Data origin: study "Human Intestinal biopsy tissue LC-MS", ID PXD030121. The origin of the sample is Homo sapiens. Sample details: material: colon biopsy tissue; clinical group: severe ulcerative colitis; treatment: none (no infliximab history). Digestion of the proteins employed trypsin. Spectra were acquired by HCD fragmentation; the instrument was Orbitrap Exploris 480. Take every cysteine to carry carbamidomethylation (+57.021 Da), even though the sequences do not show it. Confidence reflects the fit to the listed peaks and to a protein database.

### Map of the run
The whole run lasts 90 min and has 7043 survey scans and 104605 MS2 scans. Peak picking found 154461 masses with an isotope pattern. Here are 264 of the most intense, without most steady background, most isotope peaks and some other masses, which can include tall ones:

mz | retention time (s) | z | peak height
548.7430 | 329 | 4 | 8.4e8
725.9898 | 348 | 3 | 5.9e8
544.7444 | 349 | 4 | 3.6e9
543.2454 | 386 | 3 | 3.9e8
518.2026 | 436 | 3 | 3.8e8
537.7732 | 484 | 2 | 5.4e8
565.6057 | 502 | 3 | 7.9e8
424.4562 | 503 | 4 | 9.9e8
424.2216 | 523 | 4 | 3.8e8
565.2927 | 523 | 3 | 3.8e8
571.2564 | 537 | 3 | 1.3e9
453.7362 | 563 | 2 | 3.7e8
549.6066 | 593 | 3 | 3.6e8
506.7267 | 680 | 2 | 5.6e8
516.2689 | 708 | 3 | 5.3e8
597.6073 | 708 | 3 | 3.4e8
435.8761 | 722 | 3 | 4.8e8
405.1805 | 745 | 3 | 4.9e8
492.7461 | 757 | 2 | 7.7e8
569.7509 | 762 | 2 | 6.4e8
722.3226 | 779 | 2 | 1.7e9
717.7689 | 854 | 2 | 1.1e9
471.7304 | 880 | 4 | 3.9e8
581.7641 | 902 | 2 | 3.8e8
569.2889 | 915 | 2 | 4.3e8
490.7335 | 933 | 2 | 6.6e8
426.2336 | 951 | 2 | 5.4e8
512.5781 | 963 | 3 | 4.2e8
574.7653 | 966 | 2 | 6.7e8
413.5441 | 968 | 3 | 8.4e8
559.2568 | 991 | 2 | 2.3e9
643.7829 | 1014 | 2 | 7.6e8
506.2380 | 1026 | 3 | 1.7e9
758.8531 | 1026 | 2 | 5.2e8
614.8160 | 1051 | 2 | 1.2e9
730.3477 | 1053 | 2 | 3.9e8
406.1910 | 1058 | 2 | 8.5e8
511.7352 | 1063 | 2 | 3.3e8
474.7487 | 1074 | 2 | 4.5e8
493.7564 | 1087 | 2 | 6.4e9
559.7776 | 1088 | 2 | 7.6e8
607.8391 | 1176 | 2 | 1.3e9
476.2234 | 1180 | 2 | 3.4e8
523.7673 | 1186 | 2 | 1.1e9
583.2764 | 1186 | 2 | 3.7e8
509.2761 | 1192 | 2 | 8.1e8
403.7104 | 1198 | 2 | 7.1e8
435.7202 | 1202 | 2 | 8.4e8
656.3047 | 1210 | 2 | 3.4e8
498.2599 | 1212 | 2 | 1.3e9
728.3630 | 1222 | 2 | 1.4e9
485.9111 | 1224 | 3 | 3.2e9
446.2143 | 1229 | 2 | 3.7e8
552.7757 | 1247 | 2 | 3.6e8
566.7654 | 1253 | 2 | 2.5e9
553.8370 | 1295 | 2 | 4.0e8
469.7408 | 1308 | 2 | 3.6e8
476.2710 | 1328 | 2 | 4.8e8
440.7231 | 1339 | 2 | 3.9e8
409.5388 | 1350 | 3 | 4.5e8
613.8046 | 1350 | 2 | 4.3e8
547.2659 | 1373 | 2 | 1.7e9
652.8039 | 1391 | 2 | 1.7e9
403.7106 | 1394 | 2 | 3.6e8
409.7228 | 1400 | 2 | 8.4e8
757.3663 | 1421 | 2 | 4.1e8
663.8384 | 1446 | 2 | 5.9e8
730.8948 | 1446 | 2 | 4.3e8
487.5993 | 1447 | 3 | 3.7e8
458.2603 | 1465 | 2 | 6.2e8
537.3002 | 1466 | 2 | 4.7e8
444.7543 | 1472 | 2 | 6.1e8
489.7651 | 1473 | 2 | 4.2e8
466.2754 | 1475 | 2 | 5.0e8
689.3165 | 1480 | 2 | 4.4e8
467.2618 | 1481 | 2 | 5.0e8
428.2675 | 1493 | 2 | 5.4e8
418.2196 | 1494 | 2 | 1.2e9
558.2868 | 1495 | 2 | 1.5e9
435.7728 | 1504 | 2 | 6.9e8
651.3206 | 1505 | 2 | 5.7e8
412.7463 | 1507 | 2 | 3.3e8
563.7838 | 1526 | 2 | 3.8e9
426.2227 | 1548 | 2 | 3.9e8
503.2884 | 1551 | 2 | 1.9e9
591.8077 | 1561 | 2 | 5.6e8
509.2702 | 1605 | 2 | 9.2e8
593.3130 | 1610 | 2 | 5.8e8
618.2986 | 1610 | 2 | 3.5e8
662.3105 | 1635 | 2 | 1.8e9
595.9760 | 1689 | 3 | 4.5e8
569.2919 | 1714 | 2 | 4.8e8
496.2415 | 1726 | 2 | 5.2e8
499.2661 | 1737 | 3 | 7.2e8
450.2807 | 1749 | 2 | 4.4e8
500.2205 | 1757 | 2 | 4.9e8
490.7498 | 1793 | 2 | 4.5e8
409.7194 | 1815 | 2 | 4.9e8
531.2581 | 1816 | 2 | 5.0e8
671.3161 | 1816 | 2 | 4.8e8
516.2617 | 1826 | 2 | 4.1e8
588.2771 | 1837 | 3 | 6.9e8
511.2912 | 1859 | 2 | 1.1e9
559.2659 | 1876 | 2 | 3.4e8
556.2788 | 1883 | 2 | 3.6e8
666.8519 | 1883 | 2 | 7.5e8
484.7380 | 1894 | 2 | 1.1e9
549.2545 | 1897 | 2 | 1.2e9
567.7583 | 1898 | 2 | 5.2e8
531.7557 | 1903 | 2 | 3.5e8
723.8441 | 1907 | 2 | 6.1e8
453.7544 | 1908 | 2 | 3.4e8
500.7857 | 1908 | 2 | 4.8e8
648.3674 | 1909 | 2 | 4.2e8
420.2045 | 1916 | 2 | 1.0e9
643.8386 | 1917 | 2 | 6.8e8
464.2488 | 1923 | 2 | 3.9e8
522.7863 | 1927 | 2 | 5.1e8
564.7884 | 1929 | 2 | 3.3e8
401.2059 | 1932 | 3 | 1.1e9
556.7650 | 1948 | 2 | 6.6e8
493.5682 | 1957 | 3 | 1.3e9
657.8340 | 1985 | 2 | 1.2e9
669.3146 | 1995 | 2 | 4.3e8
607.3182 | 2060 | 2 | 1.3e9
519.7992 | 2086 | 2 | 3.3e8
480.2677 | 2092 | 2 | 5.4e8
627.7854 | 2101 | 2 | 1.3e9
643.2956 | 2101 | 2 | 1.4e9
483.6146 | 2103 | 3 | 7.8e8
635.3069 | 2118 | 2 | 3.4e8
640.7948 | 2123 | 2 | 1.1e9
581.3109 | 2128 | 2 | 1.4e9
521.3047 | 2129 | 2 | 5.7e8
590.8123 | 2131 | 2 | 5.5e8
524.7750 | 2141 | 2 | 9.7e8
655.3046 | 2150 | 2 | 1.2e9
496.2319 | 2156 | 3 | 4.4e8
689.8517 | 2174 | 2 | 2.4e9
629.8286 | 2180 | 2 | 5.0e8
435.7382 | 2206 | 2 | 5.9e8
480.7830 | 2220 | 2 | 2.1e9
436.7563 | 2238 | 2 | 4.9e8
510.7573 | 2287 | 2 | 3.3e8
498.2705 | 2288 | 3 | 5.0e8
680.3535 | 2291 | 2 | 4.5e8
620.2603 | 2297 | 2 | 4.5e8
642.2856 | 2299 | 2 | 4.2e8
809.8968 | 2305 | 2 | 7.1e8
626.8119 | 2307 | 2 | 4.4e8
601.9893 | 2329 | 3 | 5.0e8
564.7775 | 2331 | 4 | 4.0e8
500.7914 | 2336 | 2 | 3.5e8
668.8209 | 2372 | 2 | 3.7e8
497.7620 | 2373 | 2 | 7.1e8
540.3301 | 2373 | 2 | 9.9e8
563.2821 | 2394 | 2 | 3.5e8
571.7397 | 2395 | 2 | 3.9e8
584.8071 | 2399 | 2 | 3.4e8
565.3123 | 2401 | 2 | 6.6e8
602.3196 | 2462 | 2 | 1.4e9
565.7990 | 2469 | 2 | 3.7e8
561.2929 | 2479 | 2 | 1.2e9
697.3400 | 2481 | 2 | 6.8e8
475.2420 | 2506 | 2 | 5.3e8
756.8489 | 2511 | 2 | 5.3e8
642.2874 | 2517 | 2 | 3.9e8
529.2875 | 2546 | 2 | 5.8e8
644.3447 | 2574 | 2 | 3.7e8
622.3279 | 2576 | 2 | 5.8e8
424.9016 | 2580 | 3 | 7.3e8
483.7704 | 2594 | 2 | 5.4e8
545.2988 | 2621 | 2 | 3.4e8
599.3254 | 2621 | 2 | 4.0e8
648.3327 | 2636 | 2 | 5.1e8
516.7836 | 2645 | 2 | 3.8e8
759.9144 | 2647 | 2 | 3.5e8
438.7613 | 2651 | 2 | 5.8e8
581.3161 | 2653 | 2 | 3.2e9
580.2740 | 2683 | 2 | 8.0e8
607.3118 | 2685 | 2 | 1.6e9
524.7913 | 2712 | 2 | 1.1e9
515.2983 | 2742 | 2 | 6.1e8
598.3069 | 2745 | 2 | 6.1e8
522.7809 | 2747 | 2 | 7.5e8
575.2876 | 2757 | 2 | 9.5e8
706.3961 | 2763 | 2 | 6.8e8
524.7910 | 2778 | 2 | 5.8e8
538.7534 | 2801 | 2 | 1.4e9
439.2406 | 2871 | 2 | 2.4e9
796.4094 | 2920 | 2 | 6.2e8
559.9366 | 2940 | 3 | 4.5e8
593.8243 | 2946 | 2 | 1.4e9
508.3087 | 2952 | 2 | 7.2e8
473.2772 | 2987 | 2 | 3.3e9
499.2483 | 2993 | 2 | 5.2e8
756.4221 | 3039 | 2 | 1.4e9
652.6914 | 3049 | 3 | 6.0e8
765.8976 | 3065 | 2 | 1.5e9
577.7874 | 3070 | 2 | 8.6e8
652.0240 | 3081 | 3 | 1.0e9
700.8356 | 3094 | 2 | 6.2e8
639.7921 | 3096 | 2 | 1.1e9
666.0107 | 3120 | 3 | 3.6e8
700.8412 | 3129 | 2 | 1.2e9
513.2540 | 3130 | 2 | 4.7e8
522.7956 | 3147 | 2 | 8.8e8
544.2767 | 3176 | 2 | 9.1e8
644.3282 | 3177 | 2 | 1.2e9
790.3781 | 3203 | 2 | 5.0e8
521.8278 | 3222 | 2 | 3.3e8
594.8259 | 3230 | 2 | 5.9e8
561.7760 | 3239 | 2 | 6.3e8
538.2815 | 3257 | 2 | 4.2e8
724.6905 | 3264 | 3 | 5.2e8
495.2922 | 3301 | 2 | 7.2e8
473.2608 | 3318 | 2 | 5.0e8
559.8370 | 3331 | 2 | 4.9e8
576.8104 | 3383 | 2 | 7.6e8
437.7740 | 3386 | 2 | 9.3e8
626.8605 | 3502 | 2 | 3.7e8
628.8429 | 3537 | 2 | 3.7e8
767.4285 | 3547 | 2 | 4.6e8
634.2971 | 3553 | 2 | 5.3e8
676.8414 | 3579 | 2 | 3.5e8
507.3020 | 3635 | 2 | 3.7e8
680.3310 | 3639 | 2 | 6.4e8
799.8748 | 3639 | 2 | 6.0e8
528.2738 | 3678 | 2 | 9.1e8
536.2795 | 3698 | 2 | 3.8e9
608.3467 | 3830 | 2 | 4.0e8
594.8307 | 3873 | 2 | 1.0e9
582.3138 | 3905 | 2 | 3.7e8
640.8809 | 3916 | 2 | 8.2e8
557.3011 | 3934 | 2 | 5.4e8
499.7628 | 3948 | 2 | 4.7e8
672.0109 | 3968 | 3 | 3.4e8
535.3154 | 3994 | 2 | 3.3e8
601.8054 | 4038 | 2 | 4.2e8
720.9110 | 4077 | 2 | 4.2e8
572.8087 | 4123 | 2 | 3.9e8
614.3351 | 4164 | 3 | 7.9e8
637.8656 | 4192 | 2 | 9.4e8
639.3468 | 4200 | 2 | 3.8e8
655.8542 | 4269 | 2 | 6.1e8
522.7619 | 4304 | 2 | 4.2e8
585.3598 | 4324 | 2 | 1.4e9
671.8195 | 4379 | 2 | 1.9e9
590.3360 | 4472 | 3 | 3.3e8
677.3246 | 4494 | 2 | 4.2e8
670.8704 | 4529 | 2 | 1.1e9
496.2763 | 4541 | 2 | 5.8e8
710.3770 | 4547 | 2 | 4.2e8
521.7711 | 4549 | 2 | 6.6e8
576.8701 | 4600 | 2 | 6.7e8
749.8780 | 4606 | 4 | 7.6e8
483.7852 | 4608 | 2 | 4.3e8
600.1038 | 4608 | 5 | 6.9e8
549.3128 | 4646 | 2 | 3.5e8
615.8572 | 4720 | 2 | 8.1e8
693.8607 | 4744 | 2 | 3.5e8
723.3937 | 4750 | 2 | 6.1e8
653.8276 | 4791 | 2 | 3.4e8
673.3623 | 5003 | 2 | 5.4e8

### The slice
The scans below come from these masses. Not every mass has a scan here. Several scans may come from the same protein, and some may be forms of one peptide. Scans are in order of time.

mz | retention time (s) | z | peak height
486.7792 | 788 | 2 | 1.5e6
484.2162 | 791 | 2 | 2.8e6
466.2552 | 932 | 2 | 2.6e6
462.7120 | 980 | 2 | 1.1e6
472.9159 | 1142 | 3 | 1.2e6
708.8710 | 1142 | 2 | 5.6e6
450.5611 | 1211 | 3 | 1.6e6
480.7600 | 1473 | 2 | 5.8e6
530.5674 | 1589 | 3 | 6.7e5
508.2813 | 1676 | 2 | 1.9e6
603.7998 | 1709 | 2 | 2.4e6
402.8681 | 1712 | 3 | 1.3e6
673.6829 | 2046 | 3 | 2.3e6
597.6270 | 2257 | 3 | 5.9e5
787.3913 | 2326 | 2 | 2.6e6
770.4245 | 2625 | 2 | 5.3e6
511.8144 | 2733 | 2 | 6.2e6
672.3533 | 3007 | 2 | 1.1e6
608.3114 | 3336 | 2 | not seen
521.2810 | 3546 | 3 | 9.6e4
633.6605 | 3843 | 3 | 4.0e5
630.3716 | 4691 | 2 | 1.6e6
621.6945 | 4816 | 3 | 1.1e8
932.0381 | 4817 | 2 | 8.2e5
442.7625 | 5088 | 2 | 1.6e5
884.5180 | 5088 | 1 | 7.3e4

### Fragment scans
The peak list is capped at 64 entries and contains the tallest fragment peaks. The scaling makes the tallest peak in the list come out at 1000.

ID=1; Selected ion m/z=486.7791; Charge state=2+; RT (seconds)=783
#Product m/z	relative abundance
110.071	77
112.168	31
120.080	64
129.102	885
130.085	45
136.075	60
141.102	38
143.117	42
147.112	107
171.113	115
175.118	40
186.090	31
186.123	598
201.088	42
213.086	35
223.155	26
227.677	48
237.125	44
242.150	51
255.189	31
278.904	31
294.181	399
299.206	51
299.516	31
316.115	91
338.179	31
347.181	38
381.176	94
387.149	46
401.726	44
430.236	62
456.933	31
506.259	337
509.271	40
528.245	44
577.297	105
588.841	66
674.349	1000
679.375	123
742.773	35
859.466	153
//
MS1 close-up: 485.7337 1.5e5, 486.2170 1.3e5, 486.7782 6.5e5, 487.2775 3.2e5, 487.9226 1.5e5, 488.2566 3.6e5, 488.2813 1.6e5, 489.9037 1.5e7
Ion assignments: 147.112 is y1, 294.181 is y2, 506.259 is y4, 577.297 is y5, 674.349 is y6, 401.726 is y7²⁺, 859.466 is y8, 430.236 is y8²⁺, 171.113 is b2, 299.206 is b3, 679.375 is b7, 129.102 is y1-H2O, 130.085 is y1-NH3, 143.117 is a2, 186.123 is internal-GK, 213.086 is internal-PD, 381.176 is internal-PAPD, 528.245 is internal-PAPDF, 120.080 is imm. F
Ranking:
1. IGKPAPDFK: very high, 99%
From: Peroxiredoxin-2 (PRDX2, P32119)

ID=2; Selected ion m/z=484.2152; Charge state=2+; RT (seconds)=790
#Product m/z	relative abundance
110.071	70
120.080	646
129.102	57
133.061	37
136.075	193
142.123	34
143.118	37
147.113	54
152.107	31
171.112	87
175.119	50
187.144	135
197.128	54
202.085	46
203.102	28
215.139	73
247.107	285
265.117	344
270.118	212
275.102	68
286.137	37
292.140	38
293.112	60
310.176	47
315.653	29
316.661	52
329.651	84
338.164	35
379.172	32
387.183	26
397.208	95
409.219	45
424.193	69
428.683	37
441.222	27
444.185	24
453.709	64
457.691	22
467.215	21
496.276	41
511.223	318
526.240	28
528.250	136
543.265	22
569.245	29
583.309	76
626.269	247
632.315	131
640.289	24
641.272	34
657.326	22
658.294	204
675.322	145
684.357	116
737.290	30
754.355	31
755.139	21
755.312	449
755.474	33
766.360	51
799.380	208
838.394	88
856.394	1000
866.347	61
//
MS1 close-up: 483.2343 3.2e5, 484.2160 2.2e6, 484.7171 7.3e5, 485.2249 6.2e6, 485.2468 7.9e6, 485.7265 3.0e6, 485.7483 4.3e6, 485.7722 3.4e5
Ion assignments: 133.061 is y1, 270.118 is y2, 441.222 is y3, 528.250 is y4, 675.322 is y5, 338.164 is y5²⁺, 838.394 is y6, 293.112 is b2, 424.193 is y3-NH3, 511.223 is y4-NH3, 658.294 is y5-NH3, 329.651 is y5-NH3²⁺, 275.102 is b2-H2O, 265.117 is a2, 543.265 is internal-FSK[Carbamyl]H, 110.071 is imm. H, 120.080 is imm. F, 136.075 is imm. Y
Ranking:
1. EYFSK[Carbamyl]HN: high, 90%
From: Peroxiredoxin-2 (PRDX2, P32119)

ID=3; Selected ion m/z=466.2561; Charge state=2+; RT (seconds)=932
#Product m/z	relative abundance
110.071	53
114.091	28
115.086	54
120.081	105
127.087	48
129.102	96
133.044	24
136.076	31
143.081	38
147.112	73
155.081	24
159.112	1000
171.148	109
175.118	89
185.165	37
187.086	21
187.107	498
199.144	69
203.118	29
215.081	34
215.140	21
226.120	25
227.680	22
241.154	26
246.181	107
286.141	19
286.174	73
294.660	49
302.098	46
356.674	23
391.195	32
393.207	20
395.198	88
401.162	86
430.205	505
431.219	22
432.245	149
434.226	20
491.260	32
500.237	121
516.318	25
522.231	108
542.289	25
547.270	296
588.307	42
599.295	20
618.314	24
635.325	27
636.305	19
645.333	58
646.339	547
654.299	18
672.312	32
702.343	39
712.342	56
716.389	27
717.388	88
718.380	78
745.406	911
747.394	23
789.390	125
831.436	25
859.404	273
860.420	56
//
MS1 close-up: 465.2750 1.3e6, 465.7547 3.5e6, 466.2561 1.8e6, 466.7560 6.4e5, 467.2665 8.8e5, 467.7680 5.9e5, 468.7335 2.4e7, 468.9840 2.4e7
Ion assignments: 147.112 is y1, 246.181 is y2, 432.245 is y4, 547.270 is y5, 646.339 is y6, 745.406 is y7, 187.107 is b2, 286.174 is b3, 129.102 is y1-H2O, 159.112 is a2, 171.148 is internal-VV-CO, 199.144 is internal-VV, 286.141 is internal-GEV, 302.098 is internal-DGE
Ranking:
1. SVVVDGEVK: very high, 99%
From: Phosphatidylinositol 3-kinase regulatory subunit alpha (PIK3R1, P27986)

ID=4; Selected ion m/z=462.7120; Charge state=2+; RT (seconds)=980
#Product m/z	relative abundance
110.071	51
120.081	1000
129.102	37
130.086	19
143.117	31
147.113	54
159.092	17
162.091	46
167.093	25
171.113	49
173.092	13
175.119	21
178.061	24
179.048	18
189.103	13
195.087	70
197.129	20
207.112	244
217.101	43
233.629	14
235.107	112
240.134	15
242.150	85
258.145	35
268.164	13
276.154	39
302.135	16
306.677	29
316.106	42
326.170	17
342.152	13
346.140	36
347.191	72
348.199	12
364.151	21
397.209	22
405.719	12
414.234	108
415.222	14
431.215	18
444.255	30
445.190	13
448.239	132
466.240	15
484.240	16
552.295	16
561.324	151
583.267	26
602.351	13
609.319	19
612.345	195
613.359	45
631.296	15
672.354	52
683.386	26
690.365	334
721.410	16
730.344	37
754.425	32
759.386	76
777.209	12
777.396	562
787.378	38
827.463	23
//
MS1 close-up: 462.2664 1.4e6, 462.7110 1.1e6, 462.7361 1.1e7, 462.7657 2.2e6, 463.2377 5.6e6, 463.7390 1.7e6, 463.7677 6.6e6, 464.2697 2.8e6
Ion assignments: none made
Ranking: unidentified

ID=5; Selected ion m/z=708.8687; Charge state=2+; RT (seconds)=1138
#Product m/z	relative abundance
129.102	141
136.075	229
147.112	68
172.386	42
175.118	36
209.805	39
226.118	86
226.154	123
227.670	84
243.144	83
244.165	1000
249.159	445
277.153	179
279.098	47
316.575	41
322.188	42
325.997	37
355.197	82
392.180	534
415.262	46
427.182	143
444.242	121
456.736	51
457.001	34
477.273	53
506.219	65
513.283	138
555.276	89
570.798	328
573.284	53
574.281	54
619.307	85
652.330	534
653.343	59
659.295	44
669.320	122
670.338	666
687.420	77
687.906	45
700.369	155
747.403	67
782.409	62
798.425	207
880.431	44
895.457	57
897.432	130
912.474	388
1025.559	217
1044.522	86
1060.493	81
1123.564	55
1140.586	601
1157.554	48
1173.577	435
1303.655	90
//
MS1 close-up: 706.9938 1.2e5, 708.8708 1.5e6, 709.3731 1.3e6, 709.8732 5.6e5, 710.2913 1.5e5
Ion assignments: 147.112 is y1, 244.165 is y2, 444.242 is y4, 573.284 is y5, 670.338 is y6, 798.425 is y7, 912.474 is y8, 456.736 is y8²⁺, 1025.559 is y9, 513.283 is y9²⁺, 1140.586 is y10, 570.798 is y10²⁺, 1303.655 is y11, 652.330 is y11²⁺, 277.153 is b2, 392.180 is b3, 619.307 is b5, 747.403 is b6, 1044.522 is b9, 1173.577 is b10, 129.102 is y1-H2O, 226.154 is y2-H2O, 355.197 is y3-H2O, 555.276 is y5-H2O, 895.457 is y8-NH3, 1123.564 is y10-NH3, 249.159 is a2, 243.144 is internal-NK, 279.098 is internal-YD, 427.182 is internal-PEAE, 506.219 is internal-YDLN, 136.075 is imm. Y
Ranking:
1. IYDLNKPEAEPK: very high, 99%
From: Serine-threonine kinase receptor-associated protein (STRAP, Q9Y3F4)

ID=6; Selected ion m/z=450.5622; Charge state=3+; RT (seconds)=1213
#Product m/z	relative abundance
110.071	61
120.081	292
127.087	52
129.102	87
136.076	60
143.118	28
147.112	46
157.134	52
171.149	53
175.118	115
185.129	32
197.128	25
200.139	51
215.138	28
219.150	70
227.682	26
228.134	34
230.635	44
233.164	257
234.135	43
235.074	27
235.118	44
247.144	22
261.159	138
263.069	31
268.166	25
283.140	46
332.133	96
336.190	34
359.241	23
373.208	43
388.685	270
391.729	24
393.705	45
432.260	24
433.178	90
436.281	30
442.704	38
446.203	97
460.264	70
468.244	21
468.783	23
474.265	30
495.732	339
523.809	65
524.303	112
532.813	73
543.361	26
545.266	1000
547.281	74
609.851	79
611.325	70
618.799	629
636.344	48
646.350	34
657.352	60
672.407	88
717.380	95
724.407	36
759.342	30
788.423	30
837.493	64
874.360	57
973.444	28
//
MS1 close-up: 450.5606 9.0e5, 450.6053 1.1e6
Ion assignments: 175.118 is y1, 460.264 is y3, 230.635 is y3²⁺, 388.685 is y6²⁺, 495.732 is y8²⁺, 545.266 is y9²⁺, 618.799 is y10²⁺, 261.159 is b2, 759.342 is y6-NH3, 874.360 is y7-NH3, 233.164 is a2, 219.150 is internal-FV-CO, 247.144 is internal-FV, 120.081 is imm. F
Ranking:
1. IFVVDSNDRER: very high, 99%
From: ADP-ribosylation factor 4 (ARF4, P18085) (or a close relative)

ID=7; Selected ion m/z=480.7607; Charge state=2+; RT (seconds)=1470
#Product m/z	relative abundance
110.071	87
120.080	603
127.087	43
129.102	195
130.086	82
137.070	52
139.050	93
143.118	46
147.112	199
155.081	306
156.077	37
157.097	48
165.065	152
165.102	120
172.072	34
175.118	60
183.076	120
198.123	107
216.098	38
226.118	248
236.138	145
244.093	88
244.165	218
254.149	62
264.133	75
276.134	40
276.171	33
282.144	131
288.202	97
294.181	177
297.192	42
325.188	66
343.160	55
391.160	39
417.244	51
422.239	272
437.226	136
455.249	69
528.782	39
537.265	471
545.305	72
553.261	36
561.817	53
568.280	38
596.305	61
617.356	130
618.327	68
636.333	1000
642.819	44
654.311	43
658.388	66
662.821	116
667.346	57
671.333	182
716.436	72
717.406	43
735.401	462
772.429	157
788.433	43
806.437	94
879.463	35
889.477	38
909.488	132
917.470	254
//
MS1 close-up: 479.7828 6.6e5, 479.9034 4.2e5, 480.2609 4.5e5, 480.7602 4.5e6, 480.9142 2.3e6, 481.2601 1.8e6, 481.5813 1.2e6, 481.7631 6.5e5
Ion assignments: 147.112 is y1, 294.181 is y2, 422.239 is y4, 537.265 is y5, 636.333 is y6, 735.401 is y7, 806.437 is y8, 889.477 is y9, 155.081 is b2, 226.118 is b3, 325.188 is b4, 596.305 is b7, 667.346 is b8, 129.102 is y1-H2O, 130.086 is y1-NH3, 276.171 is y2-H2O, 618.327 is y6-H2O, 788.433 is y8-H2O, 137.070 is b2-H2O, 127.087 is a2, 198.123 is a3, 297.192 is a4, 236.138 is internal-T[Dehydrated]AV-H2O, 244.093 is internal-DGA, 254.149 is internal-T[Dehydrated]AV, 276.134 is internal-GAF, 343.160 is internal-VDGA, 391.160 is internal-DGAF, 120.080 is imm. F
Ranking:
1. AT[Dehydrated]AVVDGAFK: high, 90%
From: Peroxiredoxin-2 (PRDX2, P32119)

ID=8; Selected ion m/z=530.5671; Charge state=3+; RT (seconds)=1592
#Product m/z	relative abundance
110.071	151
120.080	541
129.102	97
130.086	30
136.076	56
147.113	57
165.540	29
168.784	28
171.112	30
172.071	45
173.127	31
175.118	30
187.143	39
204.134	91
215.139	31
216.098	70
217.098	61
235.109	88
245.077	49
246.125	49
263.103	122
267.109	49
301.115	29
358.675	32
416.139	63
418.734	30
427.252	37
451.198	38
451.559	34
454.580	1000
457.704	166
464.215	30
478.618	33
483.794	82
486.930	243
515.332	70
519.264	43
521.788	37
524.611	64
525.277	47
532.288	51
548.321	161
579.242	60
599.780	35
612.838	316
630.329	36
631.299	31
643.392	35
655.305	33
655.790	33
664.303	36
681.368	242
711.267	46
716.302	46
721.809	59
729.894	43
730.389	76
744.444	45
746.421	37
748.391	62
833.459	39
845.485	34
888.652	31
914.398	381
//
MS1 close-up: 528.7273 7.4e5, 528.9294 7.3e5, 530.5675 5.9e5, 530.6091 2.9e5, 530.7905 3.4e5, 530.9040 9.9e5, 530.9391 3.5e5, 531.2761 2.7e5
Ion assignments: 147.113 is y1, 204.134 is y2, 464.215 is y4, 579.242 is y5, 716.302 is y6, 914.398 is y8, 457.704 is y8²⁺, 599.780 is y11²⁺, 664.303 is y12²⁺, 721.809 is y13²⁺, 263.103 is b2, 129.102 is y1-H2O, 130.086 is y1-NH3, 655.790 is y12-NH3²⁺, 235.109 is a2, 301.115 is internal-ENG, 416.139 is internal-DENG, 110.071 is imm. H, 120.080 is imm. F
Ranking:
1. FDENGLPTHDMEGK: very high, 99%
From: Cysteine--tRNA ligase, cytoplasmic (CARS1, P49589)

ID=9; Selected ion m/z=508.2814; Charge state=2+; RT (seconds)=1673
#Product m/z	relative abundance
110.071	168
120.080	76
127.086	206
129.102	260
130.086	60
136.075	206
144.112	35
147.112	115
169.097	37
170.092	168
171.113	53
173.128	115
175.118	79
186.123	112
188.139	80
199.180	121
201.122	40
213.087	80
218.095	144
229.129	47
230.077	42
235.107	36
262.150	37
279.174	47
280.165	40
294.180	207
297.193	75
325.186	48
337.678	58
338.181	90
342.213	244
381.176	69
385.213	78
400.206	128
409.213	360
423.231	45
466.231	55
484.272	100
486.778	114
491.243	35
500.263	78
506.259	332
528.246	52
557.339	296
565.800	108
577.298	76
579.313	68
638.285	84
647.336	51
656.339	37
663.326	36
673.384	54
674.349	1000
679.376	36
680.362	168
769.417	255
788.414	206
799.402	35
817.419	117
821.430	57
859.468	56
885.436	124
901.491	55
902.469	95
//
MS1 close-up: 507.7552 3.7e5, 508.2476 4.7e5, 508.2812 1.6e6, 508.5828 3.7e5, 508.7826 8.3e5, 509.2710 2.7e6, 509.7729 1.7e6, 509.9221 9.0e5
Compared with scan 1, this peptide measures about 43.00 Da heavier. Recurring here: that scan's b2, y1, y2, y4, y5 and y6. Moved by the same mass, divided by the ion's charge: that scan's b3 to 342.213, y7²⁺ to 423.231, y8 to 902.469.
Ion assignments: 147.112 is y1, 294.180 is y2, 506.259 is y4, 577.298 is y5, 674.349 is y6, 337.678 is y6²⁺, 423.231 is y7²⁺, 902.469 is y8, 171.113 is b2, 342.213 is b3, 129.102 is y1-H2O, 130.086 is y1-NH3, 656.339 is y6-H2O, 885.436 is y8-NH3, 325.186 is b3-NH3, 381.176 is internal-PAPD, 528.246 is internal-PAPDF, 120.080 is imm. F
Ranking:
1. IGK[Carbamyl]PAPDFK: high, 90%
From: Peroxiredoxin-2 (PRDX2, P32119)

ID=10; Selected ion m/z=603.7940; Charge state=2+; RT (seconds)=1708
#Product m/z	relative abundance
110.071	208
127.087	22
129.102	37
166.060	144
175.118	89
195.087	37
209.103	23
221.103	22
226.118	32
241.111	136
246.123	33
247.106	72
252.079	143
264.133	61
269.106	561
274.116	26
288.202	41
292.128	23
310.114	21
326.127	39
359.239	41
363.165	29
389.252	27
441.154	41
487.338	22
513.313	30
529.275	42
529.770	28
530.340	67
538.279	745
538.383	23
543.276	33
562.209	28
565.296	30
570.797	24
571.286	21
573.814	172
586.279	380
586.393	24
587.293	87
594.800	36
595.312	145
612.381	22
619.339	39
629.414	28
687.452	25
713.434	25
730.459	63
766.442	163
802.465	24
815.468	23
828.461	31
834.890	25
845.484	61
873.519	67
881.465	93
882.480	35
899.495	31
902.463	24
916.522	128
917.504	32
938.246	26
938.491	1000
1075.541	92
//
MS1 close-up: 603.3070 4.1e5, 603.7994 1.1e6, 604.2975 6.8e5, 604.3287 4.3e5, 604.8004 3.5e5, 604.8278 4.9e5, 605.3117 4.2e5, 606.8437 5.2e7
Ion assignments: 175.118 is y1, 288.202 is y2, 389.252 is y3, 766.442 is y6, 881.465 is y7, 938.491 is y8, 1075.541 is y9, 538.279 is y9²⁺, 269.106 is b2, 326.127 is b3, 441.154 is b4, 529.275 is y9-H2O²⁺, 529.770 is y9-NH3²⁺, 241.111 is a2, 195.087 is internal-HG, 310.114 is internal-HGD, 110.071 is imm. H
Ranking:
1. MHGDYTLTLR: high, 90%
From: Phosphatidylinositol 3-kinase regulatory subunit alpha (PIK3R1, P27986)

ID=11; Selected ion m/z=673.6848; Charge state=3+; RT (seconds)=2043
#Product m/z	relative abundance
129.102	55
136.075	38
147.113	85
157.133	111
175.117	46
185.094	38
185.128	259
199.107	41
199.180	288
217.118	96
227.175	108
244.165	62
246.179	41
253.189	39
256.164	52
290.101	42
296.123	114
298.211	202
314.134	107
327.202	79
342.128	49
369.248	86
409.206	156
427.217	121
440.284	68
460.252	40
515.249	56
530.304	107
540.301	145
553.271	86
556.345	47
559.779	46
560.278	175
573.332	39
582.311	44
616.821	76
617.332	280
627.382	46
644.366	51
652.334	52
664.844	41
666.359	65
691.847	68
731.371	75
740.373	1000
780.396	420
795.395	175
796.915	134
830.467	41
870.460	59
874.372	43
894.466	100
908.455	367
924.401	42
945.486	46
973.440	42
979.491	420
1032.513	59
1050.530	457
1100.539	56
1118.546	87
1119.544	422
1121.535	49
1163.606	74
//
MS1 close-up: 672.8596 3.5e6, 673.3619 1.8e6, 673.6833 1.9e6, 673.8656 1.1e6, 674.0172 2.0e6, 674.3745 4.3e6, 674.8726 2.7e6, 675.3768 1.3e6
Ion assignments: 147.113 is y1, 244.165 is y2, 556.345 is y5, 627.382 is y6, 870.460 is y9, 691.847 is y15²⁺, 740.373 is y16²⁺, 796.915 is y17²⁺, 314.134 is b3, 427.217 is b4, 540.301 is b5, 129.102 is y1-H2O, 731.371 is y16-H2O²⁺, 296.123 is b3-H2O, 409.206 is b4-H2O, 185.094 is a2
Ranking:
1. DPTLLPPETGGAGGEAPSKPK: high, 90%
From: Breast carcinoma-amplified sequence 1 (BCAS1, O75363)
Probably mixed in: ALIAAQYSGAQVR, charge 2, m/z 674.37; its peaks: 175.117 is y1, 185.128 is b2, 298.211 is b3, 369.248 is b4, 440.284 is b5, 530.304 is y5, 617.332 is y6, 780.396 is y7, 908.455 is y8, 979.491 is y9, 1050.530 is y10, 1163.606 is y11

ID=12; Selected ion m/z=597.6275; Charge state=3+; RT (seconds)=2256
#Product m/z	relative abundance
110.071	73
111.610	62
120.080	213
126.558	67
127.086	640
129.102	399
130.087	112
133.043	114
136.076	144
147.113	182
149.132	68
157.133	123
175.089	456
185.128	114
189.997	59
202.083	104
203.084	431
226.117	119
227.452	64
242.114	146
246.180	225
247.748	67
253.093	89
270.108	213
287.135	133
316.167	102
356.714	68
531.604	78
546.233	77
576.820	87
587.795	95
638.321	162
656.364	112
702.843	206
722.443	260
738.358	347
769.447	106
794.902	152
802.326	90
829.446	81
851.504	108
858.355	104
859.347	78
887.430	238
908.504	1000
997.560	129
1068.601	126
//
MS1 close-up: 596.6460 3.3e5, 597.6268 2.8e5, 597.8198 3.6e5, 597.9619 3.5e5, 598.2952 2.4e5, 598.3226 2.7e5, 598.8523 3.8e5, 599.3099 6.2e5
Ion assignments: 147.113 is y1, 246.180 is y2, 887.430 is y7, 587.795 is y10²⁺, 638.321 is y11²⁺, 702.843 is y12²⁺, 738.358 is y13²⁺, 794.902 is y14²⁺, 203.084 is b2, 316.167 is b3, 129.102 is y1-H2O, 130.087 is y1-NH3, 175.089 is a2, 110.071 is imm. H, 120.080 is imm. F
Ranking:
1. AMLAETSTVFHQNDVK: very high, 99%
From: Transmembrane protein 70, mitochondrial (TMEM70, Q9BUB7)

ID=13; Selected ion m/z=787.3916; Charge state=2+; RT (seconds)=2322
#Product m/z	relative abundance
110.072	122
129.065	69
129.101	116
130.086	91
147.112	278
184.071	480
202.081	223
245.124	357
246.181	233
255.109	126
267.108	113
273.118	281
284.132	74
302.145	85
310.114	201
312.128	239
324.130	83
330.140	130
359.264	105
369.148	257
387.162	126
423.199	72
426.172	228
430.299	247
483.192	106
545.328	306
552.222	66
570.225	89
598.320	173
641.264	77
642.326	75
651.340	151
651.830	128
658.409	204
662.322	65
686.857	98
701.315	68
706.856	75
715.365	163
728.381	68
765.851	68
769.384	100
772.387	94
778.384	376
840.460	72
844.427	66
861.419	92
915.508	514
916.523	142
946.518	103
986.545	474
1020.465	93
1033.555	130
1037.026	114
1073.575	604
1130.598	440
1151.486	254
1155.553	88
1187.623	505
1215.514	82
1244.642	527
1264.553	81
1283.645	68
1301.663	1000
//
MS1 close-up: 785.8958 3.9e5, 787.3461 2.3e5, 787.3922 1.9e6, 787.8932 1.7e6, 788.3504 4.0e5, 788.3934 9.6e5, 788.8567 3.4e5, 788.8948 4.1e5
Ion assignments: 147.112 is y1, 246.181 is y2, 359.264 is y3, 430.299 is y4, 545.328 is y5, 658.409 is y6, 915.508 is y8, 986.545 is y9, 1073.575 is y10, 1130.598 is y11, 1187.623 is y12, 1244.642 is y13, 1301.663 is y14, 651.340 is y14²⁺, 686.857 is y15²⁺, 715.365 is y16²⁺, 202.081 is b3, 273.118 is b4, 330.140 is b5, 387.162 is b6, 1215.514 is b15, 129.101 is y1-H2O, 130.086 is y1-NH3, 1283.645 is y14-H2O, 642.326 is y14-H2O²⁺, 706.856 is y16-NH3²⁺, 184.071 is b3-H2O, 255.109 is b4-H2O, 312.128 is b5-H2O, 369.148 is b6-H2O, 426.172 is b7-H2O, 483.192 is b8-H2O, 570.225 is b9-H2O, 641.264 is b10-H2O, 245.124 is a4, 302.145 is a5, 778.384 is parent-H2O²⁺, 129.065 is internal-GA
Ranking:
1. GSGAGGGGSAEQLDALVK: very high, 99%
From: Glutaredoxin-related protein 5, mitochondrial (GLRX5, Q86SX6)

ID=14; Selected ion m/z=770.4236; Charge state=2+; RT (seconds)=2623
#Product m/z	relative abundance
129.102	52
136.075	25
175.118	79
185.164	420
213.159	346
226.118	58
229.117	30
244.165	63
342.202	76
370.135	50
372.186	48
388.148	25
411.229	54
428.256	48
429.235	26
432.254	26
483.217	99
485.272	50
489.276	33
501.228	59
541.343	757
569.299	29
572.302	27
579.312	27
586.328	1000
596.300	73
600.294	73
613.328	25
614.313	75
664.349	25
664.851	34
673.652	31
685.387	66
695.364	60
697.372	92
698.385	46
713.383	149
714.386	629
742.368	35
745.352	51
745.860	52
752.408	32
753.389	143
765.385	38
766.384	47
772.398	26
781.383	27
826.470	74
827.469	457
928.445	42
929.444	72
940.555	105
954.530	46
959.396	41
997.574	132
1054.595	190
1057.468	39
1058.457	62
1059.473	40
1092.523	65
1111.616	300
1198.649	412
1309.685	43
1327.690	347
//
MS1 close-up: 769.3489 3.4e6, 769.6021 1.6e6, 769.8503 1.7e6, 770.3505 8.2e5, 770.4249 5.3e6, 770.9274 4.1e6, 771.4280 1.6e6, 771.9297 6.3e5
Ion assignments: 175.118 is y1, 432.254 is y4, 489.276 is y5, 586.328 is y6, 940.555 is y9, 997.574 is y10, 1054.595 is y11, 1111.616 is y12, 1198.649 is y13, 1327.690 is y14, 664.349 is y14²⁺, 213.159 is b2, 342.202 is b3, 429.235 is b4, 600.294 is b7, 954.530 is b10, 569.299 is y6-NH3, 1309.685 is y14-H2O, 411.229 is b4-H2O, 185.164 is a2, 572.302 is a7, 229.117 is internal-VE, 664.851 is y14²⁺ 13C
Ranking:
1. LVESGGGVVRPGGSLR: high, 90%
From: Immunoglobulin heavy variable 3-20 (IGHV3-20, A0A0C4DH32)

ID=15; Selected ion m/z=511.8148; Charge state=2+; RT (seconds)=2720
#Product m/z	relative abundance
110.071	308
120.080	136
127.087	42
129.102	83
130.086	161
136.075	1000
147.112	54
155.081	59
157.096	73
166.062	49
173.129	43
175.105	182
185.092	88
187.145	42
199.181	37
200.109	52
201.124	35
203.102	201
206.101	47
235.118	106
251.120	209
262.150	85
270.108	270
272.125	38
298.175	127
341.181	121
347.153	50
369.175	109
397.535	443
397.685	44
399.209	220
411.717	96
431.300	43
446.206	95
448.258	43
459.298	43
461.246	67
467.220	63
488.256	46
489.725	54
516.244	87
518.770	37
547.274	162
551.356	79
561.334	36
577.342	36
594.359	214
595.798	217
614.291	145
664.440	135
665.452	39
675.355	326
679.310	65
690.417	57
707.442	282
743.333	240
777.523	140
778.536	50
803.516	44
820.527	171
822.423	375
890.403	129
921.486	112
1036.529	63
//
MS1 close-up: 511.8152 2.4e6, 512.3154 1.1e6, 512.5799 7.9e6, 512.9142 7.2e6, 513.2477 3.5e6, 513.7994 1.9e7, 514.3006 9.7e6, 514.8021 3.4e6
Ion assignments: 147.112 is y1, 431.300 is y3, 594.359 is y4, 707.442 is y5, 820.527 is y6, 203.102 is b2, 129.102 is y1-H2O, 130.086 is y1-NH3, 690.417 is y5-NH3, 185.092 is b2-H2O, 298.175 is b3-H2O, 175.105 is a2, 561.334 is internal-ILYK[Carbamyl], 136.075 is imm. Y
Ranking:
1. TTILYK[Carbamyl]LK: high, 90%
From: ADP-ribosylation factor 4 (ARF4, P18085) (or a close relative)

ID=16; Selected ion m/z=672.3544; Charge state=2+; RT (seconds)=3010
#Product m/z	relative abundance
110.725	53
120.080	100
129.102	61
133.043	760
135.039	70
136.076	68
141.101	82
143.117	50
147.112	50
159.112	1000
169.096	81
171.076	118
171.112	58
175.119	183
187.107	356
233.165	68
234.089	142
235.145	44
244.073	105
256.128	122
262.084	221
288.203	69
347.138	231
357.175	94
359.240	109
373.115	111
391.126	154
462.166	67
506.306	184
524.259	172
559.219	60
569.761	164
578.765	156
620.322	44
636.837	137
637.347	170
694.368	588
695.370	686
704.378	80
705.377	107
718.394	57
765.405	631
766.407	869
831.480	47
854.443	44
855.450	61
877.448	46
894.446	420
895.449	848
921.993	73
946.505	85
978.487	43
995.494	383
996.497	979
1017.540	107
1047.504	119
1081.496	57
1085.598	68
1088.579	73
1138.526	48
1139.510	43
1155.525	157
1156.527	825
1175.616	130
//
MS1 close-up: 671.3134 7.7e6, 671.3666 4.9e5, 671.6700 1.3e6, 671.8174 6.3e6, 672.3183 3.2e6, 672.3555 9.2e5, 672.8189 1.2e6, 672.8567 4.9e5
Ion assignments: 147.112 is y1, 718.394 is y6, 831.480 is y7, 946.505 is y8, 1017.540 is y9, 1088.579 is y10, 1175.616 is y11, 636.837 is y12²⁺, 169.096 is b2, 256.128 is b3, 129.102 is y1-H2O, 141.101 is a2
Ranking:
1. APSAADLSEIEIK: high, 90%
From: Isoform 2 of SH3 domain-containing kinase-binding protein 1 (SH3KBP1, Q96B97-2)

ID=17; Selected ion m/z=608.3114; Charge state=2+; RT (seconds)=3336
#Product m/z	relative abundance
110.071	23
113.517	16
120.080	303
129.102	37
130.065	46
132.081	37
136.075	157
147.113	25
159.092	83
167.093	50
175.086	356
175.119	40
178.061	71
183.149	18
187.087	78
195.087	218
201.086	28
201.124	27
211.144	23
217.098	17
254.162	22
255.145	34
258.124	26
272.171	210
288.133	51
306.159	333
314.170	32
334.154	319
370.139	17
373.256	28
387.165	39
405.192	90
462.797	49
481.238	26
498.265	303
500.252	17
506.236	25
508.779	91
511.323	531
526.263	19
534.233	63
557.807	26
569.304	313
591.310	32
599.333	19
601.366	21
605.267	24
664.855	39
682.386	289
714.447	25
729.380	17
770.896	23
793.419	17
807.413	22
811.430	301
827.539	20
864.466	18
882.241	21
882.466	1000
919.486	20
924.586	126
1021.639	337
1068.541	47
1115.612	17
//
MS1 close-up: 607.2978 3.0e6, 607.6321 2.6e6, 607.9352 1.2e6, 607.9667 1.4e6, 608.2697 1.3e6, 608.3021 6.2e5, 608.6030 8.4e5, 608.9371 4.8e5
Ion assignments: 175.119 is y1, 272.171 is y2, 498.265 is y4, 569.304 is y5, 682.386 is y6, 811.430 is y7, 882.466 is y8, 1068.541 is y9, 334.154 is b2, 405.192 is b3, 534.233 is b4, 254.162 is y2-H2O, 255.145 is y2-NH3, 481.238 is y4-NH3, 793.419 is y7-H2O, 526.263 is y9-NH3²⁺, 306.159 is a2, 506.236 is a4, 201.086 is internal-AE, 258.124 is internal-WA, 314.170 is internal-AEL, 387.165 is internal-WAE, 500.252 is internal-WAEL, 120.080 is imm. F, 159.092 is imm. W
Ranking:
1. FWAELAPEPR: very high, 99%
From: UDP-N-acetylhexosamine pyrophosphorylase-like protein 1 (UAP1L1, Q3KQV9)
Probably mixed in: GHPPLLLDVVR, charge 2, m/z 608.36; its peaks: 195.087 is b2, 373.256 is y3, 601.366 is y5, 714.447 is y6, 924.586 is y8, 1021.639 is y9

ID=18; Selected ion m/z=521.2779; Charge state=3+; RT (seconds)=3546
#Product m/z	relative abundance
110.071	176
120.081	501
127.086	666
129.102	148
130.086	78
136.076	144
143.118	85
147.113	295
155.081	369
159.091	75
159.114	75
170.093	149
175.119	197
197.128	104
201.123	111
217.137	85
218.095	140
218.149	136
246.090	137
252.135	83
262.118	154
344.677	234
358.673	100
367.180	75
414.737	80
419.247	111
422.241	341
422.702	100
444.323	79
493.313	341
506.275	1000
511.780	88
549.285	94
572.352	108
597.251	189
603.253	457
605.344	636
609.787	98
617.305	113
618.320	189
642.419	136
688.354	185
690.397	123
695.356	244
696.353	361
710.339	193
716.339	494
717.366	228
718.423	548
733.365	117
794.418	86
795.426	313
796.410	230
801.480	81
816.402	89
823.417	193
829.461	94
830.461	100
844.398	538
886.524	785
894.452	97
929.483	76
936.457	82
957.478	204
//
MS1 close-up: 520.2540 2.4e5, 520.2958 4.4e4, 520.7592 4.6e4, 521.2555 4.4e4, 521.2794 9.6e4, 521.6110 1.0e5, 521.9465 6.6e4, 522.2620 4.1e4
Ion assignments: 175.119 is y1, 419.247 is y3, 506.275 is y4, 605.344 is y5, 718.423 is y6, 603.253 is b5, 716.339 is b6, 358.673 is b6²⁺, 844.398 is b7, 422.702 is b7²⁺, 957.478 is b8, 829.461 is y7-NH3, 414.737 is y7-H2O²⁺, 816.402 is a7, 929.483 is a8, 830.461 is y7-NH3 13C
Ranking:
1. MREEGLQLVSMIR: very high, 99%
From: E3 ubiquitin-protein ligase RNF31 (RNF31, Q96EP0)

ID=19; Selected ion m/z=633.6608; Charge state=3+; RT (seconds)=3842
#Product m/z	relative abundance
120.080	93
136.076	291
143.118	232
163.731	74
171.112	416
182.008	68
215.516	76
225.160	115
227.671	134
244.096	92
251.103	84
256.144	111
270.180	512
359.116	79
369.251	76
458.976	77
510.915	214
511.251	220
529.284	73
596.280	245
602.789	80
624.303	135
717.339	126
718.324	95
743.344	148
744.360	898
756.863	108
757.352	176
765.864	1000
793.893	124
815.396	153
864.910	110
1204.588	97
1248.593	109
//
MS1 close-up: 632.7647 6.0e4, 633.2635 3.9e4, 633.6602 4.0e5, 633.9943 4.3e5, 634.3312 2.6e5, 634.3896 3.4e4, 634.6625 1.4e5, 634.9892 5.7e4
Ion assignments: 624.303 is y10²⁺, 717.339 is y11²⁺, 765.864 is y12²⁺, 815.396 is y13²⁺, 171.112 is b2, 270.180 is b3, 369.251 is b4, 756.863 is y12-H2O²⁺, 757.352 is y12-NH3²⁺, 143.118 is a2, 120.080 is imm. F
Ranking:
1. AVVVPWGSCHFLEK[Carbamyl]AR: very low, 25%
2. another sequence or form: moderate, 75%
From: Signal peptide peptidase-like 2A (SPPL2A, Q8TCT8), if the peptide is right

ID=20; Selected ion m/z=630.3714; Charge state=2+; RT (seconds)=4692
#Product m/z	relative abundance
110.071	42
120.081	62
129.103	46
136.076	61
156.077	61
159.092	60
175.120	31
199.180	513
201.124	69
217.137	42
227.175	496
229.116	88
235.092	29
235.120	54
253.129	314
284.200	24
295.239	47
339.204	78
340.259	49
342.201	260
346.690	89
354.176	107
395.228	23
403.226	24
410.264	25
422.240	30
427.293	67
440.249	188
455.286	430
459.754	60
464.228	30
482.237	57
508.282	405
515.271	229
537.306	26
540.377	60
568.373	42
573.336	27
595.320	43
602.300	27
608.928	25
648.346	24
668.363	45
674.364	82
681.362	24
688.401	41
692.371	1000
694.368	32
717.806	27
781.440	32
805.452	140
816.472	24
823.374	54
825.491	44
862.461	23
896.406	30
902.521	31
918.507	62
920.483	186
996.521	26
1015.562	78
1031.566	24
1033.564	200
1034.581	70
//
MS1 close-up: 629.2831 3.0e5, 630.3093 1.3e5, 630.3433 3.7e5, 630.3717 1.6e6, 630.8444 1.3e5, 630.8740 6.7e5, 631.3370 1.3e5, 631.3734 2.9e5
Ion assignments: 156.077 is y1, 253.129 is y2, 354.176 is y3, 482.237 is y4, 595.320 is y5, 692.371 is y6, 346.690 is y6²⁺, 805.452 is y7, 920.483 is y8, 1033.564 is y9, 227.175 is b2, 340.259 is b3, 455.286 is b4, 568.373 is b5, 235.120 is y2-H2O, 464.228 is y4-H2O, 674.364 is y6-H2O, 1015.562 is y9-H2O, 508.282 is y9-H2O²⁺, 199.180 is a2, 427.293 is a4, 540.377 is a5, 201.124 is internal-LD-CO, 229.116 is internal-LD, 339.204 is internal-PLQ, 342.201 is internal-LLD, 440.249 is internal-PLQT, 537.306 is internal-PLQTP, 110.071 is imm. H
Ranking:
1. LLLDIPLQTPH: very high, 99%
From: E3 SUMO-protein ligase RanBP2 (RANBP2, P49792) (or a close relative)

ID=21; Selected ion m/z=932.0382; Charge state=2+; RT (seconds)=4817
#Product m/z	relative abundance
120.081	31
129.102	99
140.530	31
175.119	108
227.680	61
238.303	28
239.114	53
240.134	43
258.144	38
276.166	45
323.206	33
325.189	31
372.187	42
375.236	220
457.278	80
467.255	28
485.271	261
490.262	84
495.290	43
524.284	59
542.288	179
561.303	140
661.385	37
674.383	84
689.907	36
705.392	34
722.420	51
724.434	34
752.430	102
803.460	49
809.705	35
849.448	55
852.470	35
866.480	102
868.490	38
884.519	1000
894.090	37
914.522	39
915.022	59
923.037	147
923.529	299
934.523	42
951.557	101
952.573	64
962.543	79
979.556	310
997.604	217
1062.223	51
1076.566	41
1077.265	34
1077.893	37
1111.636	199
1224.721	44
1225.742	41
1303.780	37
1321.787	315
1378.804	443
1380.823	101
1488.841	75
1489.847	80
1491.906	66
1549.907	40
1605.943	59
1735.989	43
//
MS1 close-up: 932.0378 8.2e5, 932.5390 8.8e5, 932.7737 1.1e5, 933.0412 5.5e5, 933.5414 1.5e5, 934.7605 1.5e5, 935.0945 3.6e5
Ion assignments: 175.119 is y1, 276.166 is y2, 375.236 is y3, 490.262 is y4, 561.303 is y5, 674.383 is y6, 884.519 is y8, 997.604 is y9, 1111.636 is y10, 1224.721 is y11, 1321.787 is y12, 661.385 is y12²⁺, 1378.804 is y13, 689.907 is y13²⁺, 1491.906 is y14, 1605.943 is y16, 803.460 is y16²⁺, 258.144 is b2, 372.187 is b4, 485.271 is b5, 542.288 is b6, 752.430 is b8, 866.480 is b9, 979.556 is b10, 1488.841 is b15, 1303.780 is y12-H2O, 240.134 is b2-H2O, 467.255 is b5-H2O, 524.284 is b6-H2O, 849.448 is b9-NH3, 962.543 is b10-NH3, 457.278 is a5, 724.434 is a8, 951.557 is a10, 923.037 is parent-H2O²⁺, 923.529 is parent-NH3²⁺, 325.189 is internal-PLN, 1489.847 is b15 13C
Ranking:
1. KEGGLGPLNIPLLADVTR: very high, 99%
From: Peroxiredoxin-2 (PRDX2, P32119)

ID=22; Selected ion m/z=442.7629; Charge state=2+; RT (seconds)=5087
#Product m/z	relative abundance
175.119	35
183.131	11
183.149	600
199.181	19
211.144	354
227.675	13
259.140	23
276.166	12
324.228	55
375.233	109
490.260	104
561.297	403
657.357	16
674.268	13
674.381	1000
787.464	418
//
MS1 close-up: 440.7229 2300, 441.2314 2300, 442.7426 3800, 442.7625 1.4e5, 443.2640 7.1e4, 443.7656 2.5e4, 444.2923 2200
Relative to scan 21, the neutral mass is about 978.55 Da lighter. The peaks in common include scan 21's y1, y2, y3, y4, y5 and y6.
Ion assignments: 175.119 is y1, 276.166 is y2, 375.233 is y3, 490.260 is y4, 561.297 is y5, 674.381 is y6, 787.464 is y7, 211.144 is b2, 324.228 is b3, 259.140 is y2-NH3, 657.357 is y6-NH3, 183.149 is a2
Ranking:
1. PLLADVTR: very high, 99%
From: Peroxiredoxin-2 (PRDX2, P32119)

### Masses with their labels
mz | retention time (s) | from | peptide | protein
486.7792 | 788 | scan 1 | IGKPAPDFK | PRDX2
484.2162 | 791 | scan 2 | EYFSK[Carbamyl]HN | PRDX2
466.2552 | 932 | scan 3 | SVVVDGEVK | PIK3R1
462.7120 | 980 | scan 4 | unknown | -
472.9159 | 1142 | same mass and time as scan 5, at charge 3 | IYDLNKPEAEPK | STRAP
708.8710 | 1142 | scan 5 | IYDLNKPEAEPK | STRAP
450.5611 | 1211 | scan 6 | IFVVDSNDRER | ARF4 (or a close relative)
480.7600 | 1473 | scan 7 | AT[Dehydrated]AVVDGAFK | PRDX2
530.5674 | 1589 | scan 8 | FDENGLPTHDMEGK | CARS1
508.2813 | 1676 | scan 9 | IGK[Carbamyl]PAPDFK | PRDX2
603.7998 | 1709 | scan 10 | MHGDYTLTLR | PIK3R1
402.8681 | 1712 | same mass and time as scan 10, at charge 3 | MHGDYTLTLR | PIK3R1
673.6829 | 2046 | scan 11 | DPTLLPPETGGAGGEAPSKPK | BCAS1
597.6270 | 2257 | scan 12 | AMLAETSTVFHQNDVK | TMEM70
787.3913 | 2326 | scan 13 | GSGAGGGGSAEQLDALVK | GLRX5
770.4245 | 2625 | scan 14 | LVESGGGVVRPGGSLR | IGHV3-20
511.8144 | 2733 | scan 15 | TTILYK[Carbamyl]LK | ARF4 (or a close relative)
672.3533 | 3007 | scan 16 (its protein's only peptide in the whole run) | APSAADLSEIEIK | SH3KBP1 (rests on one peptide)
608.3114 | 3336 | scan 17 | FWAELAPEPR | UAP1L1
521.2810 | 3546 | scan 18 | MREEGLQLVSMIR | RNF31
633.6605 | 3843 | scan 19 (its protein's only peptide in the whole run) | AVVVPWGSCHFLEK[Carbamyl]AR (only a guess) | SPPL2A, if the peptide is right (rests on one peptide)
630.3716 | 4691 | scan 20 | LLLDIPLQTPH | RANBP2 (or a close relative)
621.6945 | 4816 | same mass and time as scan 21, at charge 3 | KEGGLGPLNIPLLADVTR | PRDX2
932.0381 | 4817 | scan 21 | KEGGLGPLNIPLLADVTR | PRDX2
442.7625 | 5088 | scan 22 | PLLADVTR | PRDX2
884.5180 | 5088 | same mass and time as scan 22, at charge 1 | PLLADVTR | PRDX2

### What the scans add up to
- Scans 1, 2, 7, 9, 21 and 22: 5 peptides of Peroxiredoxin-2 (PRDX2, P32119). These scans cover residues 8-26, 92-109 and 192-198 of its 198 residues.
- Scans 3 and 10: 2 peptides of Phosphatidylinositol 3-kinase regulatory subunit alpha (PIK3R1, P27986). These scans cover residues 364-373 and 660-668 of its 724 residues.
- Scans 6 and 15: 2 peptides of ADP-ribosylation factor 4 (ARF4, P18085). These scans cover residues 31-38 and 89-99 of its 180 residues. Each could also come from a close relative.